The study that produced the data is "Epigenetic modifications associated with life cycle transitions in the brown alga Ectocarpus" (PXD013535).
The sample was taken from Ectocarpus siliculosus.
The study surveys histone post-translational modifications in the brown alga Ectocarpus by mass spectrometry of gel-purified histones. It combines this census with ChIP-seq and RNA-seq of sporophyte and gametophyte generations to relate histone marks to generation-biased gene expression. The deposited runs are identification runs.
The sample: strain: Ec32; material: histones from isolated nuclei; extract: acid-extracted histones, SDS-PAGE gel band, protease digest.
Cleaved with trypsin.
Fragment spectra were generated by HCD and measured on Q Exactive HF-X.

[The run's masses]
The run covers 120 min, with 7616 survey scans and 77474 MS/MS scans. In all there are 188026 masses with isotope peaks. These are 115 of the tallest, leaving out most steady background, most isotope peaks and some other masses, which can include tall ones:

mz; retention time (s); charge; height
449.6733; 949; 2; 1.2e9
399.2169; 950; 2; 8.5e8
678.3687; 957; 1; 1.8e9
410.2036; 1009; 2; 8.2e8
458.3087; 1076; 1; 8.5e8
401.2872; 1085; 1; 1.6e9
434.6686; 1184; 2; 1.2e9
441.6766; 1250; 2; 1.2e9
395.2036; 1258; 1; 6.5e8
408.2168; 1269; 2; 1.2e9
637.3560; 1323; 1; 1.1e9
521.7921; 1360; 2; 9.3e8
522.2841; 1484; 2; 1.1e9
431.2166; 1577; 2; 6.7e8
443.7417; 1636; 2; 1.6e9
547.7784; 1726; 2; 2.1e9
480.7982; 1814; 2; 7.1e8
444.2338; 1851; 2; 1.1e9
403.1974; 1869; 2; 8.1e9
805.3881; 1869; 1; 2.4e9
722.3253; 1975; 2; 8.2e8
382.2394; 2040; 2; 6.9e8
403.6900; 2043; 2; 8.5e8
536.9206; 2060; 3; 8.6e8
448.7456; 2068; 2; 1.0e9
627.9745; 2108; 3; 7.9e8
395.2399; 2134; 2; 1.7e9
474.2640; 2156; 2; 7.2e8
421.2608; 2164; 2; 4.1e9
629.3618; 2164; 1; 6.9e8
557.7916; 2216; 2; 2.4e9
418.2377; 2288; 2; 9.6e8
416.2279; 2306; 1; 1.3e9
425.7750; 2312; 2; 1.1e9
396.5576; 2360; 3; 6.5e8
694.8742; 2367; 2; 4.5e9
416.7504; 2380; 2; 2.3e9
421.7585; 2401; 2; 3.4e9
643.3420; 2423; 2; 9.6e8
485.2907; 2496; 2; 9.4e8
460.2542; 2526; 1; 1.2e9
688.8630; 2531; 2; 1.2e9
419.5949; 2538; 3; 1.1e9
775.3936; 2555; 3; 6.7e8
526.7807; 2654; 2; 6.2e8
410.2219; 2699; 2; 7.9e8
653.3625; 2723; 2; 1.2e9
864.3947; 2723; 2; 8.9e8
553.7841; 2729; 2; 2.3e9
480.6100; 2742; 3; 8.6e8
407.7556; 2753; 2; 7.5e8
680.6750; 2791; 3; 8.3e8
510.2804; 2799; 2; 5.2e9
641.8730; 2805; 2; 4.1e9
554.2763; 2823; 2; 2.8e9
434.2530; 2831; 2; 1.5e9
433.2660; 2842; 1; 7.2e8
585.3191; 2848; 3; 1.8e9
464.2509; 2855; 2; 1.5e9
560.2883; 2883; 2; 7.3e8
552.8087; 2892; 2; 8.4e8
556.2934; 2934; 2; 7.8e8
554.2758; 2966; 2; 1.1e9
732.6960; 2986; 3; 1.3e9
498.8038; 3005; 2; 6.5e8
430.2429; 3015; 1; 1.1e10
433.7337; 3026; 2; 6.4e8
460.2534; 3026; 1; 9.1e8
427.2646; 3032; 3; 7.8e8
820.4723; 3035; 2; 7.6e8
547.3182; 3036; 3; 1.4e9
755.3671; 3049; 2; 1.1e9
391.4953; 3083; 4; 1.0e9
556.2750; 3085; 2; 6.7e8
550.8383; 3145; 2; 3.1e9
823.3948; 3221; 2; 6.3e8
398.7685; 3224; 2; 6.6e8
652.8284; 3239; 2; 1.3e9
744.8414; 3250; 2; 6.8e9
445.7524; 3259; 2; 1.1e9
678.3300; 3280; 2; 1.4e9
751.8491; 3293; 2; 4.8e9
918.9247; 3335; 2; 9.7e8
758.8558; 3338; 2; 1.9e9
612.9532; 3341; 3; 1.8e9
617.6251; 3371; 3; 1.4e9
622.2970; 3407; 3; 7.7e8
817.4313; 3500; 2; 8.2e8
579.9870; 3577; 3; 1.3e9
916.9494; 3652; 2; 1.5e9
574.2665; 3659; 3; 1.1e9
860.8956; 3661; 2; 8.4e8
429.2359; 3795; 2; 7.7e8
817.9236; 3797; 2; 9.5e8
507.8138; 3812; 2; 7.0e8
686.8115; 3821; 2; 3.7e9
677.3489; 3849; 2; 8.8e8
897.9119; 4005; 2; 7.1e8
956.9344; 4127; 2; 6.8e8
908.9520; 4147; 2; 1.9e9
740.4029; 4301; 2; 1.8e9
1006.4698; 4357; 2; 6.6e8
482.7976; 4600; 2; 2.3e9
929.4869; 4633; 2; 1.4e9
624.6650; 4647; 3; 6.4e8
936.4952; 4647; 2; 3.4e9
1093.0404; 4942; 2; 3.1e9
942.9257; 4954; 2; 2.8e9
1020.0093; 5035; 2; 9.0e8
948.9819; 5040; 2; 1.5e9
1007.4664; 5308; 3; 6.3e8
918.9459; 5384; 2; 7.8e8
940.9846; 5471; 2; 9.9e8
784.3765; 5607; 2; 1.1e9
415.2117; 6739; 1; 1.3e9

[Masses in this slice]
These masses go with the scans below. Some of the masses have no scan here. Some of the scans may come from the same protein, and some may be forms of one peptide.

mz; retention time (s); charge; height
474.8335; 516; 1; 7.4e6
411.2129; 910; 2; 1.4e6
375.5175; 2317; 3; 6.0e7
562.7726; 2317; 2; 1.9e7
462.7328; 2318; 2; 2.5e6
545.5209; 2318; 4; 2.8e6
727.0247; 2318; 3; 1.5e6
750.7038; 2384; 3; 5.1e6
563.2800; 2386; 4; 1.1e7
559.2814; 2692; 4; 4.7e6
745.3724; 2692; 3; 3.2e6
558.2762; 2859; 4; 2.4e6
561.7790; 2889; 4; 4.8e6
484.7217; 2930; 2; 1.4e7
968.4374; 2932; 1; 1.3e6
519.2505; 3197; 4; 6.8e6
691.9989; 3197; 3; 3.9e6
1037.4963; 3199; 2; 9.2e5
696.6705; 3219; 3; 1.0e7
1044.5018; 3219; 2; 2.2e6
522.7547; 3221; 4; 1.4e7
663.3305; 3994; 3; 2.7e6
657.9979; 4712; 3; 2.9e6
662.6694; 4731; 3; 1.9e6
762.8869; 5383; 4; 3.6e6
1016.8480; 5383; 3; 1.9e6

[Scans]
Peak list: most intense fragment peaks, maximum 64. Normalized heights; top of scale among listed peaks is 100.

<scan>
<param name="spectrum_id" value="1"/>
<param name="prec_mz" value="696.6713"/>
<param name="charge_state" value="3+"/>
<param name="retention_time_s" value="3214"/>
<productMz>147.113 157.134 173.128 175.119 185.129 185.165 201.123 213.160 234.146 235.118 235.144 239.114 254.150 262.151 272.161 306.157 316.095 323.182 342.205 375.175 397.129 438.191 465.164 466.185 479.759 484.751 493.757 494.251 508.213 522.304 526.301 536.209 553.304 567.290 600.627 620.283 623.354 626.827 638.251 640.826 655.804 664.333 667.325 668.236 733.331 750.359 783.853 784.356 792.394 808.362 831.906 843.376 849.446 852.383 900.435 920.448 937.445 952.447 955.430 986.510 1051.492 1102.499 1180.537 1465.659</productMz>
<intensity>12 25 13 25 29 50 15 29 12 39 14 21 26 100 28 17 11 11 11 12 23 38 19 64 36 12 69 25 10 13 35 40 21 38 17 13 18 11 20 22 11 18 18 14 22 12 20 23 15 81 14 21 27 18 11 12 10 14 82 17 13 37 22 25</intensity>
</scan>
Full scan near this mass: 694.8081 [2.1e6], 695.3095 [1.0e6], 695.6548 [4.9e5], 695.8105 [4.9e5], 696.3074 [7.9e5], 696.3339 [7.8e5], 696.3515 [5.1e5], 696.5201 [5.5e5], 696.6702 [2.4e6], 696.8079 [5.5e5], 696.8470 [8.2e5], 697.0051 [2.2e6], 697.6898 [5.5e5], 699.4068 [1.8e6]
First choice: LASIHTPEHFFIGC[Propionamide]SDSR
Confidence in the match: favoured
Assigned peaks:
157.13 a2
173.13 internal-SI-CO
175.12 y1
185.13 b2
201.12 internal-SI
239.11 internal-HT
254.15 b3-H2O
262.15 y2
272.16 b3
484.75 b9-H2O^2
493.76 b9^2
522.30 b5
567.29 b10^2
620.28 y10^2
623.35 b6
638.25 y5
640.83 b11^2
733.33 y12^2
783.85 y13^2
784.36 y13^2+i
808.36 y7
843.38 y14-H2O^2
849.45 b8
852.38 y14^2
952.45 y16^2
955.43 y8
986.51 b9
1102.50 y9
1465.66 y12

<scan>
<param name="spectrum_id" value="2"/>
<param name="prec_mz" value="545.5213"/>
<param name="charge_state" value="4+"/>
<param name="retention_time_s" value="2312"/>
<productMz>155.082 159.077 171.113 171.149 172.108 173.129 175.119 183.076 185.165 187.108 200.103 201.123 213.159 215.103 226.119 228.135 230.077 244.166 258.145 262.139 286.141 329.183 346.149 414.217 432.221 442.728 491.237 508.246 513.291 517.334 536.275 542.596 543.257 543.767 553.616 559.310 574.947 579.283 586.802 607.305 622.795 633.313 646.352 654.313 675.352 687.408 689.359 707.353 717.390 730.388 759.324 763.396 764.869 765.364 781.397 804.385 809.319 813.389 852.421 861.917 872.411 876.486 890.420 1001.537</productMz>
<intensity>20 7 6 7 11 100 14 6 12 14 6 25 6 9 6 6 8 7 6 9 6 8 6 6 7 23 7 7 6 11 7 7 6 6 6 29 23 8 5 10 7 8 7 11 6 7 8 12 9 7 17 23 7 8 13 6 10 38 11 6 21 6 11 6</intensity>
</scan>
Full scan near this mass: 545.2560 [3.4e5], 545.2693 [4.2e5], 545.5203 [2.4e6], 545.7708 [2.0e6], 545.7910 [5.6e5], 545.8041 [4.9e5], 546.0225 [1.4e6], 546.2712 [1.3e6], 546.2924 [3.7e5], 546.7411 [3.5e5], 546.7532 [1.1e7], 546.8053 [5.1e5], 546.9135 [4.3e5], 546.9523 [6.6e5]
First choice: TVQAGPPDGHAM[Oxidation]WQKPSLDK
Confidence in the match: probable
Other possibilities: TVQAGPPDGH[Oxidation]AMWQKPSLDK (outside chance)
Assigned peaks (best match):
155.08 internal-GP
172.11 internal-QA-CO
173.13 a2
200.10 internal-QA
201.12 b2
226.12 internal-AGP
228.14 internal-VQ
262.14 y2
329.18 b3
536.28 b6-H2O
542.60 y14^3
559.31 y5
574.95 y15^3
675.35 y12-CH4SO^2
687.41 y6
707.35 y12^2
764.87 y13^2
765.36 y13^2+i
781.40 y14-CH4SO^2
804.39 y14-H2O^2
813.39 y14^2
861.92 y15^2
890.42 y16^2
1001.54 y8

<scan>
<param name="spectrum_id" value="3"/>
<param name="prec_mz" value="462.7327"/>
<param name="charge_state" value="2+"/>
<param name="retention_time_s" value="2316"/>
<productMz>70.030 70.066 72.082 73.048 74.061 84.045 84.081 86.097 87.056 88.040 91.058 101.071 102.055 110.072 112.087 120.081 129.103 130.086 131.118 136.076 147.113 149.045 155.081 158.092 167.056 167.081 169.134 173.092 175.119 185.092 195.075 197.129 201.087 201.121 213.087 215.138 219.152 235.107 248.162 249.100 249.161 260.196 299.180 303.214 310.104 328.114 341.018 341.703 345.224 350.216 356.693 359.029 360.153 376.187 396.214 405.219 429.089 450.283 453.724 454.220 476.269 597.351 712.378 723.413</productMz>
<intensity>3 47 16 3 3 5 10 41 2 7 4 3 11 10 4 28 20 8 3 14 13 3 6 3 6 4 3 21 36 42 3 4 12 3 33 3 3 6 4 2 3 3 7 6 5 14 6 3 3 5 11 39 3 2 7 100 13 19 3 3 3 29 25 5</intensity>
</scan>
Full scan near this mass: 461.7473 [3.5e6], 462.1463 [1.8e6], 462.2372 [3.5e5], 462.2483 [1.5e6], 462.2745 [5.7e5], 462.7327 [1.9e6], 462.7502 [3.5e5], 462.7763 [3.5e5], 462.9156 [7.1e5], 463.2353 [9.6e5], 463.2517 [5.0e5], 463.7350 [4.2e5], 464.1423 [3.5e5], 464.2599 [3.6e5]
First choice: DPDFFKR
Confidence in the match: secure
Assigned peaks:
70.07 immonium P
84.08 immonium K-NH3
88.04 a1
112.09 immonium R-NH3
120.08 immonium F
158.09 y1-NH3
175.12 y1
185.09 a2
195.08 b2-H2O
213.09 b2
299.18 y4^2
303.21 y2
310.10 b3-H2O
328.11 b3
356.69 y5^2
360.15 internal-PDF
396.21 y6-H2O^2
405.22 y6^2
450.28 y3
453.72 precursor-H2O^2
454.22 precursor-NH3^2
597.35 y4
712.38 y5

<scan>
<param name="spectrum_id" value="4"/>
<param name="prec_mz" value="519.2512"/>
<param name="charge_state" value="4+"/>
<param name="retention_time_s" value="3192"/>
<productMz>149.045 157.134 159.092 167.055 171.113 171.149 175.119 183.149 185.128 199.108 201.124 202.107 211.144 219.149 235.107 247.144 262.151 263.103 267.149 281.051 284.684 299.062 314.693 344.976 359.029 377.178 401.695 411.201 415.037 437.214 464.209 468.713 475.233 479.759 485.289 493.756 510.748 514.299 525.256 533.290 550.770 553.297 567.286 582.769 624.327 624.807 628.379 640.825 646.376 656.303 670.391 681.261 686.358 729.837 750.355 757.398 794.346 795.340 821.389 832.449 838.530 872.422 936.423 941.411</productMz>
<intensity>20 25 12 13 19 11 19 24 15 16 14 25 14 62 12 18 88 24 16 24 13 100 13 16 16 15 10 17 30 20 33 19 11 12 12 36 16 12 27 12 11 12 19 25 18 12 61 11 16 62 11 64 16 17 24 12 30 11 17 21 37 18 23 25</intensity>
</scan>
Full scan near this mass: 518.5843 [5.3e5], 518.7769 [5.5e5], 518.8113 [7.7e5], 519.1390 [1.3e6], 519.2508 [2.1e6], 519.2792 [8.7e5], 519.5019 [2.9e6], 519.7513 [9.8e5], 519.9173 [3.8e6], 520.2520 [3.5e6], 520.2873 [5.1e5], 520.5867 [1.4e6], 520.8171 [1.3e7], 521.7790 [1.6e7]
First choice: LASIHTPEHFFIGC[Carbamidomethyl]SDSR
Confidence in the match: secure
Assigned peaks:
157.13 a2
175.12 y1
185.13 b2
262.15 y2
377.18 y3
464.21 y4
493.76 b9^2
567.29 b10^2
640.83 b11^2
681.26 y6
794.35 y7
936.42 y16-H2O^2
941.41 y8

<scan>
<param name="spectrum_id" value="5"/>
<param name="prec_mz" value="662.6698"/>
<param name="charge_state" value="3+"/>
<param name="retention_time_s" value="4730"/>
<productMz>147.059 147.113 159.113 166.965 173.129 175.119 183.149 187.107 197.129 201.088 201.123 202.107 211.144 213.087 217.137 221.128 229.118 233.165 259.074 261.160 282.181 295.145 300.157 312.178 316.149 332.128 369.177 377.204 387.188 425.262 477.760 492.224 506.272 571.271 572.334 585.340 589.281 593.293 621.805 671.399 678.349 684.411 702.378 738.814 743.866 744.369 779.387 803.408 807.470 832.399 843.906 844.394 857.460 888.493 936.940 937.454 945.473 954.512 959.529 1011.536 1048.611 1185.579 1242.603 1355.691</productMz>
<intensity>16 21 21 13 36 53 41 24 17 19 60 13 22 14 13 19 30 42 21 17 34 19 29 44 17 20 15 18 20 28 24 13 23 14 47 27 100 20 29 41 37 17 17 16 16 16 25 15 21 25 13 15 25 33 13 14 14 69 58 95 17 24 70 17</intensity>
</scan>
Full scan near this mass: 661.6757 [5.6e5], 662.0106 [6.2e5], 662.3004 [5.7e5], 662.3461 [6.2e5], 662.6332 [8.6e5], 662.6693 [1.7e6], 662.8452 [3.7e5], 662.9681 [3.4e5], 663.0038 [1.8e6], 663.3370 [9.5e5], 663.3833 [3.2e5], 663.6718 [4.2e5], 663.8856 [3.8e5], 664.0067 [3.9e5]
First choice: LSVEAMLGC[Propionamide]GPGEVFIHR
Confidence in the match: probable
Assigned peaks:
159.11 internal-SV-CO
173.13 a2
175.12 y1
187.11 internal-SV
201.09 internal-EA
201.12 b2
229.12 internal-VE
233.17 internal-FI-CO
261.16 internal-FI
282.18 b3-H2O
300.16 internal-VEA
312.18 y2
316.15 internal-SVE
332.13 internal-EAM
387.19 internal-SVEA
425.26 y3
477.76 y8^2
506.27 y9^2
572.33 y4
593.29 y10^2
621.81 y11^2
671.40 y5
678.35 y12^2
743.87 y13^2
744.37 y13^2+i
779.39 y14^2
843.91 y15^2
857.46 y7
954.51 y8
1011.54 y9
1185.58 y10
1242.60 y11
1355.69 y12

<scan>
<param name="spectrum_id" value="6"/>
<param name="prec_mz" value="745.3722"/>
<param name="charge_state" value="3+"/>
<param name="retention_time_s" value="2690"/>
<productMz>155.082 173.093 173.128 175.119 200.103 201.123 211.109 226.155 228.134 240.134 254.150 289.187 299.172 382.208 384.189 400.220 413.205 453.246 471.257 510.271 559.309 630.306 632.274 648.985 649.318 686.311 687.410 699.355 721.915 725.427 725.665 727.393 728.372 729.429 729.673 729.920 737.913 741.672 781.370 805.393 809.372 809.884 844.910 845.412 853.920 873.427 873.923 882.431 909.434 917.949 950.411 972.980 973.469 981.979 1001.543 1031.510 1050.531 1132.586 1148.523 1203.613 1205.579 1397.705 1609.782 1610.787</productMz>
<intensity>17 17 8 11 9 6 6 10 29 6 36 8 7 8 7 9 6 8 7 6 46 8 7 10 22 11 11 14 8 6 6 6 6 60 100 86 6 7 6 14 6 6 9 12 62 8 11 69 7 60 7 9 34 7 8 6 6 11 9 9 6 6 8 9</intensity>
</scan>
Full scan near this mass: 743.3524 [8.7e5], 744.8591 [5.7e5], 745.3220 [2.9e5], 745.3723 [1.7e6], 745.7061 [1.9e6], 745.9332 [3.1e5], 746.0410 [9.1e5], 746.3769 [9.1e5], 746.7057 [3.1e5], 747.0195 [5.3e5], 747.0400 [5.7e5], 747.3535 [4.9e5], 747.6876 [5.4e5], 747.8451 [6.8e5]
Relative to scan 2, this peptide measures about 55.04 Da heavier. Shared peaks include that scan's y5, y6 and y8. Shifted by that mass, divided by the ion's charge: scan 2's y16^2 to 917.95 (y17^2 here).
First choice: ATVQAGPPDGHAMWQKPSLDK
Confidence in the match: secure
Assigned peaks:
155.08 b2-H2O
173.09 b2
173.13 internal-TV-CO
200.10 internal-QA
201.12 internal-TV
226.16 internal-KP
228.13 internal-VQ
254.15 b3-H2O
299.17 internal-VQA
382.21 b4-H2O
400.22 b4
413.21 internal-PSLD
453.25 b5-H2O
471.26 b5
510.27 b6-H2O
559.31 y5
687.41 y6
699.36 y12^2
805.39 y14^2
844.91 y15-H2O^2
845.41 y15-NH3^2
853.92 y15^2
873.43 y16-H2O^2
873.92 y16-NH3^2
882.43 y16^2
909.43 y17-NH3^2
917.95 y17^2
972.98 y18-H2O^2
973.47 y18-NH3^2
981.98 y18^2
1001.54 y8
1132.59 y9
1203.61 y10
1397.71 y12
1609.78 y14
1610.79 y14+i

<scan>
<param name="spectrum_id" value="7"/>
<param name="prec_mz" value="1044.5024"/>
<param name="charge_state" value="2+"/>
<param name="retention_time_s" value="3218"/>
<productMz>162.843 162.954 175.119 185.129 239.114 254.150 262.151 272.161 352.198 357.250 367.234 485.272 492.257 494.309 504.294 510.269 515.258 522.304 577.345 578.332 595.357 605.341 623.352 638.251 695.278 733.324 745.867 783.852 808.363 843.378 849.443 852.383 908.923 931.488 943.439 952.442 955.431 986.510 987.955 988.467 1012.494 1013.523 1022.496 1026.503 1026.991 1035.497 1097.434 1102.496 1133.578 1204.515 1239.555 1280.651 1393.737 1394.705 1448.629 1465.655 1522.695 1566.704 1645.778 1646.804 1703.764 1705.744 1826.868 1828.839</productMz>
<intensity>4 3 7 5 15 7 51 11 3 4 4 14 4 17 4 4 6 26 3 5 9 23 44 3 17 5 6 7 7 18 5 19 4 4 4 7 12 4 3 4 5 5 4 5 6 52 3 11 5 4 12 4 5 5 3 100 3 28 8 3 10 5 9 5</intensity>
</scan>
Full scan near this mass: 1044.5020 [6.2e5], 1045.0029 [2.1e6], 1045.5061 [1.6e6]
Relative to scan 4, this peptide measures about 14.01 Da heavier. Shared peaks include scan 4's b2, y1 and y2. Shifted by that mass: that scan's y6 to 695.28, y7 to 808.36, y8 to 955.43.
First choice: LASIHTPEHFFIGC[Propionamide]SDSR
Confidence in the match: favoured
Assigned peaks:
175.12 y1
185.13 b2
239.11 internal-HT
254.15 b3-H2O
262.15 y2
272.16 b3
352.20 internal-IHT
367.23 b4-H2O
494.31 a5
504.29 b5-H2O
522.30 b5
595.36 a6
605.34 b6-H2O
623.35 b6
638.25 y5
695.28 y6
733.32 y12^2
783.85 y13^2
808.36 y7
843.38 y14-H2O^2
849.44 b8
852.38 y14^2
908.92 y15^2
943.44 y16-H2O^2
952.44 y16^2
955.43 y8
986.51 b9
987.96 y17^2
1035.50 precursor-H2O^2
1102.50 y9
1133.58 b10
1239.56 y10
1280.65 b11
1393.74 b12
1448.63 y12-NH3
1465.66 y12
1566.70 y13
1703.76 y14
1826.87 b16

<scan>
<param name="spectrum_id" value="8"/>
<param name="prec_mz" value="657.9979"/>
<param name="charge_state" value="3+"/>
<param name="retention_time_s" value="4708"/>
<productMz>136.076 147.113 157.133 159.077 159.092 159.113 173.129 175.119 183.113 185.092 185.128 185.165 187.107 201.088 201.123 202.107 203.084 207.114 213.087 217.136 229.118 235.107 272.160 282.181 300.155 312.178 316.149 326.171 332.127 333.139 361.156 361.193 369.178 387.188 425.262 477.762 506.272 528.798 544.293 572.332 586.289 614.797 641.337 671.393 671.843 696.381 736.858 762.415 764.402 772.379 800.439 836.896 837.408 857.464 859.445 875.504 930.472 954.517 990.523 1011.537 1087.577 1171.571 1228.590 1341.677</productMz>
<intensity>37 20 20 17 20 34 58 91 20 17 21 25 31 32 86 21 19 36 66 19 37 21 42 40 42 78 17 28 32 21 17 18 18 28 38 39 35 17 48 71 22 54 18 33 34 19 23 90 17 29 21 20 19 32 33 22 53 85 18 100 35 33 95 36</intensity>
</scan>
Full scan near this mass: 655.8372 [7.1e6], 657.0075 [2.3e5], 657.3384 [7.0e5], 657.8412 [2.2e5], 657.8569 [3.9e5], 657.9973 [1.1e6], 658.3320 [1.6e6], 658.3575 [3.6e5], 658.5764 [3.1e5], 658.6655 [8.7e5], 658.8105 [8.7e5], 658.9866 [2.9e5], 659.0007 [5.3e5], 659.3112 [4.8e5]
Compared with scan 5, the neutral mass is about 14.02 Da lighter. Shared peaks include that scan's y3, y4, y5, y7, y8, y8^2, y9 and y9^2. Moved by the same mass, divided by the ion's charge: scan 5's y10 to 1171.57, y10^2 to 586.29, y11 to 1228.59, y11^2 to 614.80, y12 to 1341.68.
First choice: LSVEAMLGC[Carbamidomethyl]GPGEVFIHR
Confidence in the match: secure
Assigned peaks:
159.11 internal-SV-CO
173.13 a2
175.12 y1
183.11 b2-H2O
187.11 internal-SV
201.09 internal-EA
201.12 b2
203.08 internal-AM
229.12 internal-VE
282.18 b3-H2O
300.16 internal-VEA
312.18 y2
316.15 internal-SVE
332.13 internal-EAM
387.19 internal-SVEA
425.26 y3
477.76 y8^2
506.27 y9^2
572.33 y4
586.29 y10^2
614.80 y11^2
671.39 y5
736.86 y13^2
772.38 y14^2
800.44 y6
836.90 y15^2
857.46 y7
954.52 y8
1011.54 y9
1171.57 y10
1228.59 y11
1341.68 y12

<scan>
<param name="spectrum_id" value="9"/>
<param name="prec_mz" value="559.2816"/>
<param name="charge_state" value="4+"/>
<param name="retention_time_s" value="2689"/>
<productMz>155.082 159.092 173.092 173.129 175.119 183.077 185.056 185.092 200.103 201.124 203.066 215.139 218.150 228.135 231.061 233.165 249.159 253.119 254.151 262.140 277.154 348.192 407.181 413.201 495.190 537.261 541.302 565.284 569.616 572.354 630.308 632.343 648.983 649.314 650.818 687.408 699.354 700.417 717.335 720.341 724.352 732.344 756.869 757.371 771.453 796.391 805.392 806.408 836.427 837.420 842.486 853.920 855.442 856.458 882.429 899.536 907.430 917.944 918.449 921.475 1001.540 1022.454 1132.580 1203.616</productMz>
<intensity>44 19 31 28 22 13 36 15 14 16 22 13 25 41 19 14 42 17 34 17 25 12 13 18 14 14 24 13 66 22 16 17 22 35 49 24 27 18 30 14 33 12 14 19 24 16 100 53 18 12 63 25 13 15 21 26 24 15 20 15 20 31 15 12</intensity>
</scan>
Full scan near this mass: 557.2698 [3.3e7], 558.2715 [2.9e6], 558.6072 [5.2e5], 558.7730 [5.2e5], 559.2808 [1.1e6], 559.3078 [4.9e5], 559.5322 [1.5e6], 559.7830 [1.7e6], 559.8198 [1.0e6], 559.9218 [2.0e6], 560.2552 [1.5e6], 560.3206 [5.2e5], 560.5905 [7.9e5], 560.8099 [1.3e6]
The same neutral mass as scan 6, at another charge and at about the same time. Shared peaks include scan 6's y8, y9, y10, y12^2, y14^2, y15^2, y16^2 and y17^2.
First choice: ATVQAGPPDGHAMWQKPSLDK
Confidence in the match: secure
Assigned peaks:
155.08 b2-H2O
159.09 immonium W
173.09 b2
254.15 b3-H2O
262.14 y2
413.20 internal-PSLD
537.26 y14^3
541.30 y5-H2O
569.62 y15^3
687.41 y6
699.35 y12^2
756.87 y13^2
757.37 y13^2+i
796.39 y14-H2O^2
805.39 y14^2
853.92 y15^2
882.43 y16^2
917.94 y17^2
918.45 y17^2+i
1001.54 y8
1132.58 y9
1203.62 y10

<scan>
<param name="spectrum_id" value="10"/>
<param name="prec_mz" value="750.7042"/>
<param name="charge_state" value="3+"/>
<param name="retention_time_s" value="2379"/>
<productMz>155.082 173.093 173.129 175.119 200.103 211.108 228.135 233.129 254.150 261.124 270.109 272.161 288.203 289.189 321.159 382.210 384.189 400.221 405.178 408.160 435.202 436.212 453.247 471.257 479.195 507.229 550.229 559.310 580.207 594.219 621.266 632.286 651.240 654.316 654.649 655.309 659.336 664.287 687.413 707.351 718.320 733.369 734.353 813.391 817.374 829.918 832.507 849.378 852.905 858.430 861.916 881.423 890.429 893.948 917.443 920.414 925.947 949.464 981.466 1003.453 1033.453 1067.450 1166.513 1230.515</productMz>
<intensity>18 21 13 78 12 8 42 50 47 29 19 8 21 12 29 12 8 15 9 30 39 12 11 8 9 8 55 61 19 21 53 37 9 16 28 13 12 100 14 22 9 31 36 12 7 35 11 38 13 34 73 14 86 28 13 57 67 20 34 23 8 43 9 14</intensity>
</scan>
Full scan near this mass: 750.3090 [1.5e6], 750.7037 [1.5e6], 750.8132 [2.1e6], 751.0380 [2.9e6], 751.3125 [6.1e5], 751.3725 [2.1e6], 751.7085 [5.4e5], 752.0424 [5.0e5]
Compared with scan 9, this peptide measures about 15.99 Da heavier. Shared peaks include that scan's b2. Shifted by that mass, divided by the ion's charge: scan 9's y12^2 to 707.35, y14^2 to 813.39, y15^2 to 861.92, y16^2 to 890.43, y17^2 to 925.95.
First choice: ATVQAGPPDGHAM[Oxidation]WQKPSLDK
Confidence in the match: secure
Assigned peaks:
155.08 b2-H2O
173.09 b2
254.15 b3-H2O
270.11 internal-PDG
272.16 b3
382.21 b4-H2O
400.22 b4
453.25 b5-H2O
471.26 b5
559.31 y5
707.35 y12^2
718.32 b14^2
813.39 y14^2
829.92 y15-CH4SO^2
852.91 y15-H2O^2
858.43 y16-CH4SO^2
861.92 y15^2
881.42 y16-H2O^2
890.43 y16^2
893.95 y17-CH4SO^2
917.44 y17-NH3^2
925.95 y17^2
981.47 y18-NH3^2

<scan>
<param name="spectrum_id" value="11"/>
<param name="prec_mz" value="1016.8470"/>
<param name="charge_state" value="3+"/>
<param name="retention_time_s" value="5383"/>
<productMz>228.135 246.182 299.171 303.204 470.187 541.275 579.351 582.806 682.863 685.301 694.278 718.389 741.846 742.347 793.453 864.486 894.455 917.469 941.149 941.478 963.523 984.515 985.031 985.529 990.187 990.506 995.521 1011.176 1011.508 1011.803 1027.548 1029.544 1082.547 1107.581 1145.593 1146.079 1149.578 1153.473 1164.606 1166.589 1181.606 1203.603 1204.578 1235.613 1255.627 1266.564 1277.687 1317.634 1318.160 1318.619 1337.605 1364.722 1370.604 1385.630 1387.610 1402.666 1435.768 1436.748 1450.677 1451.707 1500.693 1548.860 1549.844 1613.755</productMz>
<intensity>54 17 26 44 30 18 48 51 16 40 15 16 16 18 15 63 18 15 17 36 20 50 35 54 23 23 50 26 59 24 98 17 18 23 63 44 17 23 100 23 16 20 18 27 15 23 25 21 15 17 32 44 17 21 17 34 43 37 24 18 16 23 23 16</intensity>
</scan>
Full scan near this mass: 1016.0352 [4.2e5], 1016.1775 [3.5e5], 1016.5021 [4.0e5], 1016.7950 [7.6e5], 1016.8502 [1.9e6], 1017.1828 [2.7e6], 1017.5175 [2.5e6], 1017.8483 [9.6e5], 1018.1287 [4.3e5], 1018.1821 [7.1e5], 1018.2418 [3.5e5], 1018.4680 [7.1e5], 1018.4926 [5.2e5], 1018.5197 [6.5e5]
First choice: NIANQFM[Oxidation]HNDVSILASLHYAVDYLGVK
Confidence in the match: secure
Assigned peaks:
228.14 b2
246.18 y2
299.17 b3
303.20 y3
541.28 b5
579.35 y5
582.81 y10^2
682.86 y12^2
685.30 b12-H2O^2
718.39 y13^2
741.85 b13-H2O^2
742.35 b13-NH3^2
793.45 y7
864.49 y8
995.52 precursor-CH4SO^3
1011.18 precursor-NH3^3
1011.51 b18^2
1027.55 y9
1107.58 y20^2
1164.61 y10
1235.61 b22^2
1277.69 y11
1364.72 y12
1387.61 b12
1435.77 y13
1451.71 b26^2
1500.69 b13
1548.86 y14
1613.76 b14

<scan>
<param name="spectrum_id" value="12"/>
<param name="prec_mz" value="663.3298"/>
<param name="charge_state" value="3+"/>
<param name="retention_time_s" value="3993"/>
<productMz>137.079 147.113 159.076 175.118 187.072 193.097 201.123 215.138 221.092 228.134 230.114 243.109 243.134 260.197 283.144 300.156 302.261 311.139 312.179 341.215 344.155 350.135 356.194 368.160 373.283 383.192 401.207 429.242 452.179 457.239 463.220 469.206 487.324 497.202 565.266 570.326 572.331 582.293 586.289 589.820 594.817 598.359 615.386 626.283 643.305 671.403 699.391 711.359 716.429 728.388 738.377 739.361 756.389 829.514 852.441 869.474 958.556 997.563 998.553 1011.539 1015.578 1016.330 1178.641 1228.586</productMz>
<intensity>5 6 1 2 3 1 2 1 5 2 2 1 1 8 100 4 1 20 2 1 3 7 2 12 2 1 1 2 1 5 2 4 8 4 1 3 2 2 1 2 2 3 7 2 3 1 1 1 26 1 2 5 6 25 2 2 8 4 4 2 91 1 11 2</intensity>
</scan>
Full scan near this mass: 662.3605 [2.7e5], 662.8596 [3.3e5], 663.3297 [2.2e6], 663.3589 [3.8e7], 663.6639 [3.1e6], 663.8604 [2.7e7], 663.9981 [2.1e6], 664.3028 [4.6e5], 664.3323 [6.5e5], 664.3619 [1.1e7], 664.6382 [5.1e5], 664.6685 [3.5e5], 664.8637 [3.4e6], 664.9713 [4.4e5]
Compared with scan 8, the neutral mass is about 16.00 Da heavier. Recurring here: scan 8's b2, y1, y2, y4, y5, y9, y10^2 and y11.
First choice: LSVEAM[Oxidation]LGC[Carbamidomethyl]GPGEVFIHR
Confidence in the match: probable
Assigned peaks:
175.12 y1
201.12 b2
312.18 y2
429.24 b4
572.33 y4
586.29 y10^2
671.40 y5
1011.54 y9
1228.59 y11
Likely also present: FYGELTQNILK, charge 2, m/z 663.36; its peaks: y1 147.11, y2 260.20, b2 311.14, b3 368.16, y3 373.28, y4 487.32, b4 497.20, y5 615.39, y6 716.43, y7 829.51, y8 958.56, y9 1015.58, y10 1178.64

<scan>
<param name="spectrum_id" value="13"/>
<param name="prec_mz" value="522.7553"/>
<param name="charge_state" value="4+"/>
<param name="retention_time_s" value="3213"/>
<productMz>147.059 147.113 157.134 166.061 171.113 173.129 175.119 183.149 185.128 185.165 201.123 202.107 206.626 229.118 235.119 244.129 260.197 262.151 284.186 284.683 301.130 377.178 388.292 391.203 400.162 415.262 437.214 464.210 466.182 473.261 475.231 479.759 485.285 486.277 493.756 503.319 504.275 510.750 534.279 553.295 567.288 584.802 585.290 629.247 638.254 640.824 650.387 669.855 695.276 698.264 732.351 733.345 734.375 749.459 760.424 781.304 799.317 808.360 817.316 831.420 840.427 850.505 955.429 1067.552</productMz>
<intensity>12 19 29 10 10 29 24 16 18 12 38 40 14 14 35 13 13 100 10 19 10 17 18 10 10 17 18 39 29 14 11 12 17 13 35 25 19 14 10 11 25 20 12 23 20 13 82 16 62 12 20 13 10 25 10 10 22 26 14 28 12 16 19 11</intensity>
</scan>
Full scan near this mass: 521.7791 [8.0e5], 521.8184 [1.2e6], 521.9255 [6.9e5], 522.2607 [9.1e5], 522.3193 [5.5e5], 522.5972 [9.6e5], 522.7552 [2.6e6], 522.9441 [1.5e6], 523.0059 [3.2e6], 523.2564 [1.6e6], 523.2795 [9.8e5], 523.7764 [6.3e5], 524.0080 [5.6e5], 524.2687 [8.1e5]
Against scan 4, the neutral mass is about 14.02 Da heavier. Recurring here: scan 4's b2, b9^2, b10^2, b11^2, y1, y2, y3 and y4. Moved by the same mass: scan 4's y6 to 695.28, y7 to 808.36, y8 to 955.43.
First choice: LASIHTPEHFFIGC[Propionamide]SDSR
Confidence in the match: probable
Assigned peaks:
157.13 a2
175.12 y1
185.13 b2
262.15 y2
377.18 y3
464.21 y4
493.76 b9^2
567.29 b10^2
638.25 y5
640.82 b11^2
695.28 y6
808.36 y7
955.43 y8

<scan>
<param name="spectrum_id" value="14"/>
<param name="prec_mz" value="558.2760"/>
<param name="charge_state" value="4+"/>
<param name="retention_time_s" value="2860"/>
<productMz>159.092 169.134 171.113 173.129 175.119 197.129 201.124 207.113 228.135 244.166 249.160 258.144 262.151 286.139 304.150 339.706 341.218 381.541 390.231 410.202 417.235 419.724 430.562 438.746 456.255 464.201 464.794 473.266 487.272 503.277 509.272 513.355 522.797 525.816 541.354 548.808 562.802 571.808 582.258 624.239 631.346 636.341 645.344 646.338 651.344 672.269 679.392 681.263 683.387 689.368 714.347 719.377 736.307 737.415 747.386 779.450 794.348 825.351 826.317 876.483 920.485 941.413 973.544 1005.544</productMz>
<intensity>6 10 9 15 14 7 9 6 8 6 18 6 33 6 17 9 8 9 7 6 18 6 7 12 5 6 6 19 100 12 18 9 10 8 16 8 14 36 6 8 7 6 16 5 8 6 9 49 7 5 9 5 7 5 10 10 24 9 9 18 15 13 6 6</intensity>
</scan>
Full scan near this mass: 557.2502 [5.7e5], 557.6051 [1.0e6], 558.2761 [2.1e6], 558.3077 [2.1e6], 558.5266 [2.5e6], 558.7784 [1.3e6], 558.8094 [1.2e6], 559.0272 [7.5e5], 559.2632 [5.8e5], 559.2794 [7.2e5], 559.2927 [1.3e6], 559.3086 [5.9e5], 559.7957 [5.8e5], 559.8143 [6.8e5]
Against scan 4, the neutral mass is about 156.10 Da heavier. Recurring here: scan 4's y1, y2, y6, y7 and y8. Moved by the same mass, divided by the ion's charge: that scan's b9^2 to 571.81 (b10^2 here), b10^2 to 645.34 (b11^2 here).
First choice: RLASIHTPEHFFIGC[Carbamidomethyl]SDSR
Confidence in the match: secure
Assigned peaks:
175.12 y1
262.15 y2
339.71 b6^2
381.54 b10^3
390.23 b7^2
430.56 b11^3
503.28 b9^2
513.36 a5
541.35 b5
562.80 b10-H2O^2
571.81 b10^2
624.24 y5
636.34 b11-H2O^2
645.34 b11^2
681.26 y6
779.45 b7
794.35 y7
941.41 y8
1005.54 b9

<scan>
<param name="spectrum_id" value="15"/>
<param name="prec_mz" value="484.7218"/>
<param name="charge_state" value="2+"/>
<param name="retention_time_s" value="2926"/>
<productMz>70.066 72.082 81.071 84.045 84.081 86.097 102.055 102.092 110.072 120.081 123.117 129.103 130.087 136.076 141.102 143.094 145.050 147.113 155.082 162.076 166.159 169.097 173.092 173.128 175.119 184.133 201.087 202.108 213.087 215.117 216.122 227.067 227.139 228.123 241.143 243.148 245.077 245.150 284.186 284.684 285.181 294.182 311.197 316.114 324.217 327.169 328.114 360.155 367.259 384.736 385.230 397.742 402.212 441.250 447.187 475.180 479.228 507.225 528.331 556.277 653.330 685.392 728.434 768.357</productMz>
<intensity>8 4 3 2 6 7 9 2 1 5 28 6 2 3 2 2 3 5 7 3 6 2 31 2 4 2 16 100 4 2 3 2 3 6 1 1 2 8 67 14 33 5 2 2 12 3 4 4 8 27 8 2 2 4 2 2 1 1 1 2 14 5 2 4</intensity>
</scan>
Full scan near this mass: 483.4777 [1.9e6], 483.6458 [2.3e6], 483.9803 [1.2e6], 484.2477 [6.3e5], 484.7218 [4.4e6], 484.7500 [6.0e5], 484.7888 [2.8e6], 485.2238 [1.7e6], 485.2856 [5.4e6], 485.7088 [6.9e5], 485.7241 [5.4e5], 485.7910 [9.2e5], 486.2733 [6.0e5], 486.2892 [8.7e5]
First choice: AEDPDFFK
Confidence in the match: secure
Assigned peaks:
70.07 immonium P
84.05 immonium E-H2O
84.08 immonium K-NH3
102.06 immonium E
120.08 immonium F
129.10 y1-H2O
130.09 y1-NH3
147.11 y1
173.09 a2
201.09 b2
294.18 y2
316.11 b3
327.17 y5^2
441.25 y3
556.28 y4
653.33 y5
768.36 y6

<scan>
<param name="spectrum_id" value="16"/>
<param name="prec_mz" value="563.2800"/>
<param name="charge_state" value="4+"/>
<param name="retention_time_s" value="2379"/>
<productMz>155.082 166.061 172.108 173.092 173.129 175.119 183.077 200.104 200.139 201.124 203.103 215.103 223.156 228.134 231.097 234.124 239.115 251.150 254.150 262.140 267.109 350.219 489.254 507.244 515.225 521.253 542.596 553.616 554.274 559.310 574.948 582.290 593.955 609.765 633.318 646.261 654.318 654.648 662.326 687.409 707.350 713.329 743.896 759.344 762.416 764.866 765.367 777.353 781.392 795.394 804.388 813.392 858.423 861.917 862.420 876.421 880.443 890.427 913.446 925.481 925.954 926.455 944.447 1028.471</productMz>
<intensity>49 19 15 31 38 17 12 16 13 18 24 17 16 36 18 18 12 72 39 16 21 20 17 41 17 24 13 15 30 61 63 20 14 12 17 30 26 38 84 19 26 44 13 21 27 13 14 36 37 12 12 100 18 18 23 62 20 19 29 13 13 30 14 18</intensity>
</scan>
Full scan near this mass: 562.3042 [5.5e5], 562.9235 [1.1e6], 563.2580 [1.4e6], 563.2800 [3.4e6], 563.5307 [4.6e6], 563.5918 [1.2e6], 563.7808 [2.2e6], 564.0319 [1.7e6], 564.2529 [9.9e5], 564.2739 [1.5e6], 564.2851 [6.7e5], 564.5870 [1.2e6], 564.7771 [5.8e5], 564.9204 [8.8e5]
The same neutral mass as scan 10, in a different charge state and at about the same time. Recurring here: that scan's b2, y5, y12^2, y14^2, y15^2, y16^2 and y17^2.
First choice: ATVQAGPPDGHAM[Oxidation]WQKPSLDK
Confidence in the match: secure
Assigned peaks:
155.08 b2-H2O
173.09 b2
254.15 b3-H2O
262.14 y2
507.24 b11-H2O^2
542.60 y14^3
559.31 y5
574.95 y15^3
593.96 y16^3
687.41 y6
707.35 y12^2
764.87 y13^2
765.37 y13^2+i
781.39 y14-CH4SO^2
804.39 y14-H2O^2
813.39 y14^2
861.92 y15^2
862.42 y15^2+i
876.42 b10-H2O
890.43 y16^2
925.95 y17^2

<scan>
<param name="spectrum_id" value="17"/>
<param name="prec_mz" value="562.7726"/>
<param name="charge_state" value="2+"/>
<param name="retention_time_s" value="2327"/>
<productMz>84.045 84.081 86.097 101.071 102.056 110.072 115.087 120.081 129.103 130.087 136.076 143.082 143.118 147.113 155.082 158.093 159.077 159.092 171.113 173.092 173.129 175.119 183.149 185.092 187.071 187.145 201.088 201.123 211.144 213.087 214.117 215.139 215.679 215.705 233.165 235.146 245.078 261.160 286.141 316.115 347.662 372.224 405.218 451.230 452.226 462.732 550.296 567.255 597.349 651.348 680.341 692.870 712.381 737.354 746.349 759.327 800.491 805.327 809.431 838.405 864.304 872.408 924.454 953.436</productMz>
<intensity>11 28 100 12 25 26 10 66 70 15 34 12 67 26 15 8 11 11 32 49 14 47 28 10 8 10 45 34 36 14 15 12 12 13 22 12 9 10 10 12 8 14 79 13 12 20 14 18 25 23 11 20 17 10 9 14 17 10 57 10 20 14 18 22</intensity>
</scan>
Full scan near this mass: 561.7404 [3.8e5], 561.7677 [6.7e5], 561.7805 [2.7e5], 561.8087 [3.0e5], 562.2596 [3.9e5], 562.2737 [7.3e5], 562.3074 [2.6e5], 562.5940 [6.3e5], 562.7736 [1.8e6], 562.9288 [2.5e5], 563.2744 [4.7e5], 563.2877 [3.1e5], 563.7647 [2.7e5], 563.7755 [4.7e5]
Compared with scan 15, this peptide measures about 156.10 Da heavier. Shared peaks include scan 15's b2 and b3. Moved by the same mass, divided by the ion's charge: that scan's y3 to 597.35 (y4 here), y4 to 712.38 (y5 here), y5 to 809.43 (y6 here), y5^2 to 405.22 (y6^2 here), y6 to 924.45 (y7 here).
First choice: AEDPDFFKR
Confidence in the match: secure
Assigned peaks:
84.05 immonium E-H2O
84.08 immonium K-NH3
102.06 immonium E
120.08 immonium F
158.09 y1-NH3
173.09 a2
175.12 y1
201.09 b2
316.12 b3
405.22 y6^2
462.73 y7^2
597.35 y4
712.38 y5
809.43 y6
924.45 y7

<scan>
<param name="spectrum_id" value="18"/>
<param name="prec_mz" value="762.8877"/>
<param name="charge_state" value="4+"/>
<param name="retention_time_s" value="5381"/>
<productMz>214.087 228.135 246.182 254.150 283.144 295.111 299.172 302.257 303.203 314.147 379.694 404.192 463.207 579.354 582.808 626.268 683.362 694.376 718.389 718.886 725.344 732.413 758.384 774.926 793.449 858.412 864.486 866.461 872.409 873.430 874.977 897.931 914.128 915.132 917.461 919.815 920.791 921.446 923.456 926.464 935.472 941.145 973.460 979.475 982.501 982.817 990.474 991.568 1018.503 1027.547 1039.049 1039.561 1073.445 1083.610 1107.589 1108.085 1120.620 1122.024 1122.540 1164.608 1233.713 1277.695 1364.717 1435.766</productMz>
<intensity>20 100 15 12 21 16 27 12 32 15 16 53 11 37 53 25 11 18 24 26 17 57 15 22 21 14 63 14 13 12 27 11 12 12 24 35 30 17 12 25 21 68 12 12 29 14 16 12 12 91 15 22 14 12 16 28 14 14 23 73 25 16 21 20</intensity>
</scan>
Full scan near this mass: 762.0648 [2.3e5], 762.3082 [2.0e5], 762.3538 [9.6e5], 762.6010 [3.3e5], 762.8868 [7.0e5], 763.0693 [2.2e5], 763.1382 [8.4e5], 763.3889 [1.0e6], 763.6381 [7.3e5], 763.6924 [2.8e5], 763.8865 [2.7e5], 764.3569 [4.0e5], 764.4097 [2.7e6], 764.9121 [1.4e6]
The same neutral mass as scan 11, in a different charge state and at about the same time. Recurring here: scan 11's y9, y10, y10^2, y11, y12, y13, y13^2 and y20^2.
First choice: NIANQFM[Oxidation]HNDVSILASLHYAVDYLGVK
Confidence in the match: secure
Assigned peaks:
228.14 b2
246.18 y2
295.11 internal-FM[Oxidation]
299.17 b3
303.20 y3
314.15 internal-ANQ
579.35 y5
582.81 y10^2
694.38 y6
718.39 y13^2
718.89 y13^2+i
758.38 precursor-H2O^4
774.93 y14^2
793.45 y7
864.49 y8
874.98 y16^2
917.46 y24^3
941.15 y25^3
1027.55 y9
1039.05 y19^2
1107.59 y20^2
1108.09 y20^2+i
1164.61 y10
1277.70 y11
1364.72 y12
1435.77 y13

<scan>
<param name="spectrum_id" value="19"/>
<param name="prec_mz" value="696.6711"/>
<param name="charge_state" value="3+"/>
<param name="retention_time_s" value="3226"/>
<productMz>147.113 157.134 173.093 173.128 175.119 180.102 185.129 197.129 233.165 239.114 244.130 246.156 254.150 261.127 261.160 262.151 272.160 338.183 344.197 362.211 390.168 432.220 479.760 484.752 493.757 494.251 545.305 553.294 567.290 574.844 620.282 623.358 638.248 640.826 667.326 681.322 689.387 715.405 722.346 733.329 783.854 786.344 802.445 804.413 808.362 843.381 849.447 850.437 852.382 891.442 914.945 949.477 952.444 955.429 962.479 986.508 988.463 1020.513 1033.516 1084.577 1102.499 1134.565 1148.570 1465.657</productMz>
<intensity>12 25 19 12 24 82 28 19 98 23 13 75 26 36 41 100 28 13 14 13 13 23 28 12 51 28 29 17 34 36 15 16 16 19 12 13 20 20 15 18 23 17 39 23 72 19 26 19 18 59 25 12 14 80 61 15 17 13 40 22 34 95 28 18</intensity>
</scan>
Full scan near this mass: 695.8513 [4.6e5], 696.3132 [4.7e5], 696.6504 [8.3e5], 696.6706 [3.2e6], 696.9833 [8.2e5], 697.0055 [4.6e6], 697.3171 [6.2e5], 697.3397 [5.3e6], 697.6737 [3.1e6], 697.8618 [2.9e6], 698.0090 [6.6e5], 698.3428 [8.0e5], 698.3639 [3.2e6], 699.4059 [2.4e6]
The same neutral mass as scan 13, at another charge and at about the same time. Recurring here: that scan's b2, b9^2, b10^2, b11^2, y1, y2, y7 and y8.
First choice: LASIHTPEHFFIGC[Propionamide]SDSR
Confidence in the match: favoured
Assigned peaks:
157.13 a2
175.12 y1
185.13 b2
254.15 b3-H2O
262.15 y2
272.16 b3
338.18 internal-SIH
484.75 b9-H2O^2
493.76 b9^2
567.29 b10^2
620.28 y10^2
640.83 b11^2
733.33 y12^2
783.85 y13^2
808.36 y7
843.38 y14-H2O^2
849.45 b8
852.38 y14^2
952.44 y16^2
955.43 y8
986.51 b9
1102.50 y9
1465.66 y12

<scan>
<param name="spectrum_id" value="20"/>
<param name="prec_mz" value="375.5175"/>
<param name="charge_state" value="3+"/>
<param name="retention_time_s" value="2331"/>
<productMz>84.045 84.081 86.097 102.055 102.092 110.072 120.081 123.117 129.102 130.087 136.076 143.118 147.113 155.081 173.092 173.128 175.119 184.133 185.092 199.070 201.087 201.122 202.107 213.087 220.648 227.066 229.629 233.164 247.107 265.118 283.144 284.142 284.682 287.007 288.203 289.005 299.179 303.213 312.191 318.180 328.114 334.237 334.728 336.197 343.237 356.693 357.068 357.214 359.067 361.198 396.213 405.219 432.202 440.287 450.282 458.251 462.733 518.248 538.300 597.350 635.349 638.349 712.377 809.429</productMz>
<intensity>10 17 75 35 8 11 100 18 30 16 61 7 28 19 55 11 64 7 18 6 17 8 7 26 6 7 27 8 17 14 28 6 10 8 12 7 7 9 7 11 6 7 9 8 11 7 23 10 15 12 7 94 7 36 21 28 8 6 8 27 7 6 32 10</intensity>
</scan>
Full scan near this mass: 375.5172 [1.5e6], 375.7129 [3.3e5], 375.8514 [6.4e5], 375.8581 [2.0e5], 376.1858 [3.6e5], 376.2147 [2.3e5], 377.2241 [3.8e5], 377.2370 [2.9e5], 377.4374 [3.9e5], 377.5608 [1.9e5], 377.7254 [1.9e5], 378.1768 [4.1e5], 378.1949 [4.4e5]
The same neutral mass as scan 17, at another charge and at about the same time. Recurring here: scan 17's b2, y1, y4, y5, y6, y6^2 and y7^2.
First choice: AEDPDFFKR
Confidence in the match: secure
Assigned peaks:
84.05 immonium E-H2O
84.08 immonium K-NH3
102.06 immonium E
120.08 immonium F
173.09 a2
175.12 y1
201.09 b2
299.18 y4^2
303.21 y2
328.11 internal-DPD
356.69 y5^2
396.21 y6-H2O^2
405.22 y6^2
450.28 y3
462.73 y7^2
518.25 y8-H2O^2
597.35 y4
712.38 y5
809.43 y6

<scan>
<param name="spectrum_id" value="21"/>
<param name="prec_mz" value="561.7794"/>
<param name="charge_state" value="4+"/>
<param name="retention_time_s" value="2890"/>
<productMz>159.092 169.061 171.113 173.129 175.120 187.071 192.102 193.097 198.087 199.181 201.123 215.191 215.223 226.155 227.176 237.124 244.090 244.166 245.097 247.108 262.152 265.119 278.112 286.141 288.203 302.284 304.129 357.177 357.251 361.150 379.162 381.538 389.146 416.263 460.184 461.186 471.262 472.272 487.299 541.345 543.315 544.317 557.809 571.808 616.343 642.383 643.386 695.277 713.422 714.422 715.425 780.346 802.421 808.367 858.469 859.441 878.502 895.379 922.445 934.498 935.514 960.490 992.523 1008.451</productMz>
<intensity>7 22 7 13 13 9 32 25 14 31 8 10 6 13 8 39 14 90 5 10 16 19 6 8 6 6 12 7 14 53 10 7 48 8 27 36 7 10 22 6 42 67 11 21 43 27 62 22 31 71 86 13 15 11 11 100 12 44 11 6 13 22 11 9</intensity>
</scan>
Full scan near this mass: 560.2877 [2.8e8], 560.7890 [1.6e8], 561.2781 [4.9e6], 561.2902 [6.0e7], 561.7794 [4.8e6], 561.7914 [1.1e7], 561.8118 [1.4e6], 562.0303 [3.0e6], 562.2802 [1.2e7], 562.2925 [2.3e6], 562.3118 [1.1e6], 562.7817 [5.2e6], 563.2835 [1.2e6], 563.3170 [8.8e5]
First choice: RLASIHTPEHFFIGC[Propionamide]SDSR
Confidence in the match: outside chance
Assigned peaks:
175.12 y1
262.15 y2
381.54 b10^3
541.35 b5
571.81 b10^2
695.28 y6
808.37 y7

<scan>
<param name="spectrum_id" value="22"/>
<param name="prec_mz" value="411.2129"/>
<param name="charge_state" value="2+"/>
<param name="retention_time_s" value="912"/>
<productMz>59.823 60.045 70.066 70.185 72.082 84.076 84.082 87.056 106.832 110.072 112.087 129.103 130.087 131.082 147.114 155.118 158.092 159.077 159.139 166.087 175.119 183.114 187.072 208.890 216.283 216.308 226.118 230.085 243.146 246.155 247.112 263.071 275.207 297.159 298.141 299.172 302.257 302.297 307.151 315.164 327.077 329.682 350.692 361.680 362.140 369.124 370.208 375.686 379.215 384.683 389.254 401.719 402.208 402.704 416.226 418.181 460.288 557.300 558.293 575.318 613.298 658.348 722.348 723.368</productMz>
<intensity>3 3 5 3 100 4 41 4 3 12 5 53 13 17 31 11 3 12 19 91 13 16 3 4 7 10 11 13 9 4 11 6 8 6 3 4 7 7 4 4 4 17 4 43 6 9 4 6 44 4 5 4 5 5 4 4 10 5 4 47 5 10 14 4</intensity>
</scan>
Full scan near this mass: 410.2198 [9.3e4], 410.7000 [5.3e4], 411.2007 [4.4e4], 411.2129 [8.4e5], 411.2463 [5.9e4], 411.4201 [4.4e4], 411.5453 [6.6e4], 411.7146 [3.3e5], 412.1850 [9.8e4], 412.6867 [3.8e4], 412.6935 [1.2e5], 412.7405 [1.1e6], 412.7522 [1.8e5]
First choice: VM[Oxidation]DANKK
Confidence in the match: secure
Assigned peaks:
72.08 immonium V
84.08 immonium K-NH3
87.06 immonium N
129.10 y1-H2O
130.09 y1-NH3
147.11 y1
183.11 b2-CH4SO
247.11 b2
275.21 y2
298.14 b3-CH4SO
329.68 y6-CH4SO^2
361.68 y6^2
362.14 b3
379.22 precursor-CH4SO^2
389.25 y3
402.21 precursor-H2O^2
402.70 precursor-NH3^2
460.29 y4
558.29 y5-NH3
575.32 y5
722.35 y6

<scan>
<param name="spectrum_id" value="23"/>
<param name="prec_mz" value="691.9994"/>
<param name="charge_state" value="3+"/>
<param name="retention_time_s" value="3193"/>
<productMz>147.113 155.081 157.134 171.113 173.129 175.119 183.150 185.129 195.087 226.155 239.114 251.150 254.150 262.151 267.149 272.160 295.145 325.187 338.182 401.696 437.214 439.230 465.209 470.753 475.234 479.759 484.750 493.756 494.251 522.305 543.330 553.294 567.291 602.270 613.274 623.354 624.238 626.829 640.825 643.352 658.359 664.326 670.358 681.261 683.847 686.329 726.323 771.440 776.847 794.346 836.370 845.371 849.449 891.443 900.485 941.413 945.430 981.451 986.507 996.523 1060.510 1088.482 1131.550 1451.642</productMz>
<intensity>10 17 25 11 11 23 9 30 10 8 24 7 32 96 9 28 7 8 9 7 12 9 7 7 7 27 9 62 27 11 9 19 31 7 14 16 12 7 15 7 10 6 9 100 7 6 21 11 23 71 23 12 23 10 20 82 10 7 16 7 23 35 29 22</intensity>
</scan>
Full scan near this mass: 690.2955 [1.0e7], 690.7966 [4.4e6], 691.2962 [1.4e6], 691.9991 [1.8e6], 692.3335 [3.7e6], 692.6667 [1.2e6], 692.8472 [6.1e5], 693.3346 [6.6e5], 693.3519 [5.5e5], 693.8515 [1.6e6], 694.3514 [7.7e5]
The same neutral mass as scan 4, in a different charge state and at about the same time. Recurring here: scan 4's b9^2, b10^2, b11^2, y1, y2, y6, y7 and y8.
First choice: LASIHTPEHFFIGC[Carbamidomethyl]SDSR
Confidence in the match: secure
Assigned peaks:
157.13 a2
171.11 internal-IG
175.12 y1
185.13 b2
239.11 internal-HT
251.15 internal-IH
254.15 b3-H2O
262.15 y2
267.15 internal-FF-CO
272.16 b3
295.15 internal-FF
338.18 internal-SIH
439.23 internal-SIHT
465.21 internal-HTPE
484.75 b9-H2O^2
493.76 b9^2
522.31 b5
567.29 b10^2
613.27 y10^2
623.35 b6
624.24 y5
640.83 b11^2
681.26 y6
686.33 precursor-NH3^3
726.32 y12^2
776.85 y13^2
794.35 y7
836.37 y14-H2O^2
845.37 y14^2
849.45 b8
941.41 y8
945.43 y16^2
986.51 b9
1088.48 y9
1451.64 y12
Likely also present: GPVAC[Carbamidomethyl]EIDASPLR, charge 2, m/z 692.85; its peaks: b2 155.08, b4 325.19, y7 771.44, y8 900.49, y9 1060.51, y10 1131.55

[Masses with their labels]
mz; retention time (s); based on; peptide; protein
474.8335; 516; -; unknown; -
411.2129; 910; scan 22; VM[Oxidation]DANKK; carbonic anhydrase (D8LLJ1)
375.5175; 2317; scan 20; AEDPDFFKR; carbonic anhydrase (D8LLJ1)
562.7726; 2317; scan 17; AEDPDFFKR; carbonic anhydrase (D8LLJ1)
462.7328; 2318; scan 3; DPDFFKR; carbonic anhydrase (D8LLJ1)
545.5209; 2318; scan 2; TVQAGPPDGHAM[Oxidation]WQKPSLDK (site uncertain); carbonic anhydrase (D8LLJ1)
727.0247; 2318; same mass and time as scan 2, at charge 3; TVQAGPPDGHAM[Oxidation]WQKPSLDK (site uncertain); carbonic anhydrase (D8LLJ1)
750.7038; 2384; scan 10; ATVQAGPPDGHAM[Oxidation]WQKPSLDK; carbonic anhydrase (D8LLJ1)
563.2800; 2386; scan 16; ATVQAGPPDGHAM[Oxidation]WQKPSLDK; carbonic anhydrase (D8LLJ1)
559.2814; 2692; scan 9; ATVQAGPPDGHAMWQKPSLDK; carbonic anhydrase (D8LLJ1)
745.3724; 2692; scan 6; ATVQAGPPDGHAMWQKPSLDK; carbonic anhydrase (D8LLJ1)
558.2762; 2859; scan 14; RLASIHTPEHFFIGC[Carbamidomethyl]SDSR; carbonic anhydrase (D8LLJ1)
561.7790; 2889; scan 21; RLASIHTPEHFFIGC[Propionamide]SDSR (only a guess); carbonic anhydrase (D8LLJ1), if the peptide is right
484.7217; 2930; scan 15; AEDPDFFK; carbonic anhydrase (D8LLJ1)
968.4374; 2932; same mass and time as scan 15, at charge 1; AEDPDFFK; carbonic anhydrase (D8LLJ1)
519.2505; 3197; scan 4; LASIHTPEHFFIGC[Carbamidomethyl]SDSR; carbonic anhydrase (D8LLJ1)
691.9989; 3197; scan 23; LASIHTPEHFFIGC[Carbamidomethyl]SDSR; carbonic anhydrase (D8LLJ1)
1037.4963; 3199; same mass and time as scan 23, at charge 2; LASIHTPEHFFIGC[Carbamidomethyl]SDSR; carbonic anhydrase (D8LLJ1)
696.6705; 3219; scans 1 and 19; LASIHTPEHFFIGC[Propionamide]SDSR (uncertain); carbonic anhydrase (D8LLJ1), if the peptide is right
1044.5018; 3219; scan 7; LASIHTPEHFFIGC[Propionamide]SDSR (uncertain); carbonic anhydrase (D8LLJ1), if the peptide is right
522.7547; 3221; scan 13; LASIHTPEHFFIGC[Propionamide]SDSR; carbonic anhydrase (D8LLJ1)
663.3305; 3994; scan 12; LSVEAM[Oxidation]LGC[Carbamidomethyl]GPGEVFIHR; carbonic anhydrase (D8LLJ1)
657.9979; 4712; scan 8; LSVEAMLGC[Carbamidomethyl]GPGEVFIHR; carbonic anhydrase (D8LLJ1)
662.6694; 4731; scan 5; LSVEAMLGC[Propionamide]GPGEVFIHR; carbonic anhydrase (D8LLJ1)
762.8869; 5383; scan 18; NIANQFM[Oxidation]HNDVSILASLHYAVDYLGVK; carbonic anhydrase (D8LLJ1)
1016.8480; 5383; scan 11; NIANQFM[Oxidation]HNDVSILASLHYAVDYLGVK; carbonic anhydrase (D8LLJ1)

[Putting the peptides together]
- Scans 2, 3, 4, 5, 6, 8, 9, 10, 11, 12, 13, 14, 15, 16, 17, 18, 20, 22 and 23: 10 peptides of carbonic anhydrase (Esi_0368_0022, D8LLJ1). These scans cover residues 160-187 and 194-265 of its 393 residues. Scans 1, 7, 19 and 21 may belong here too.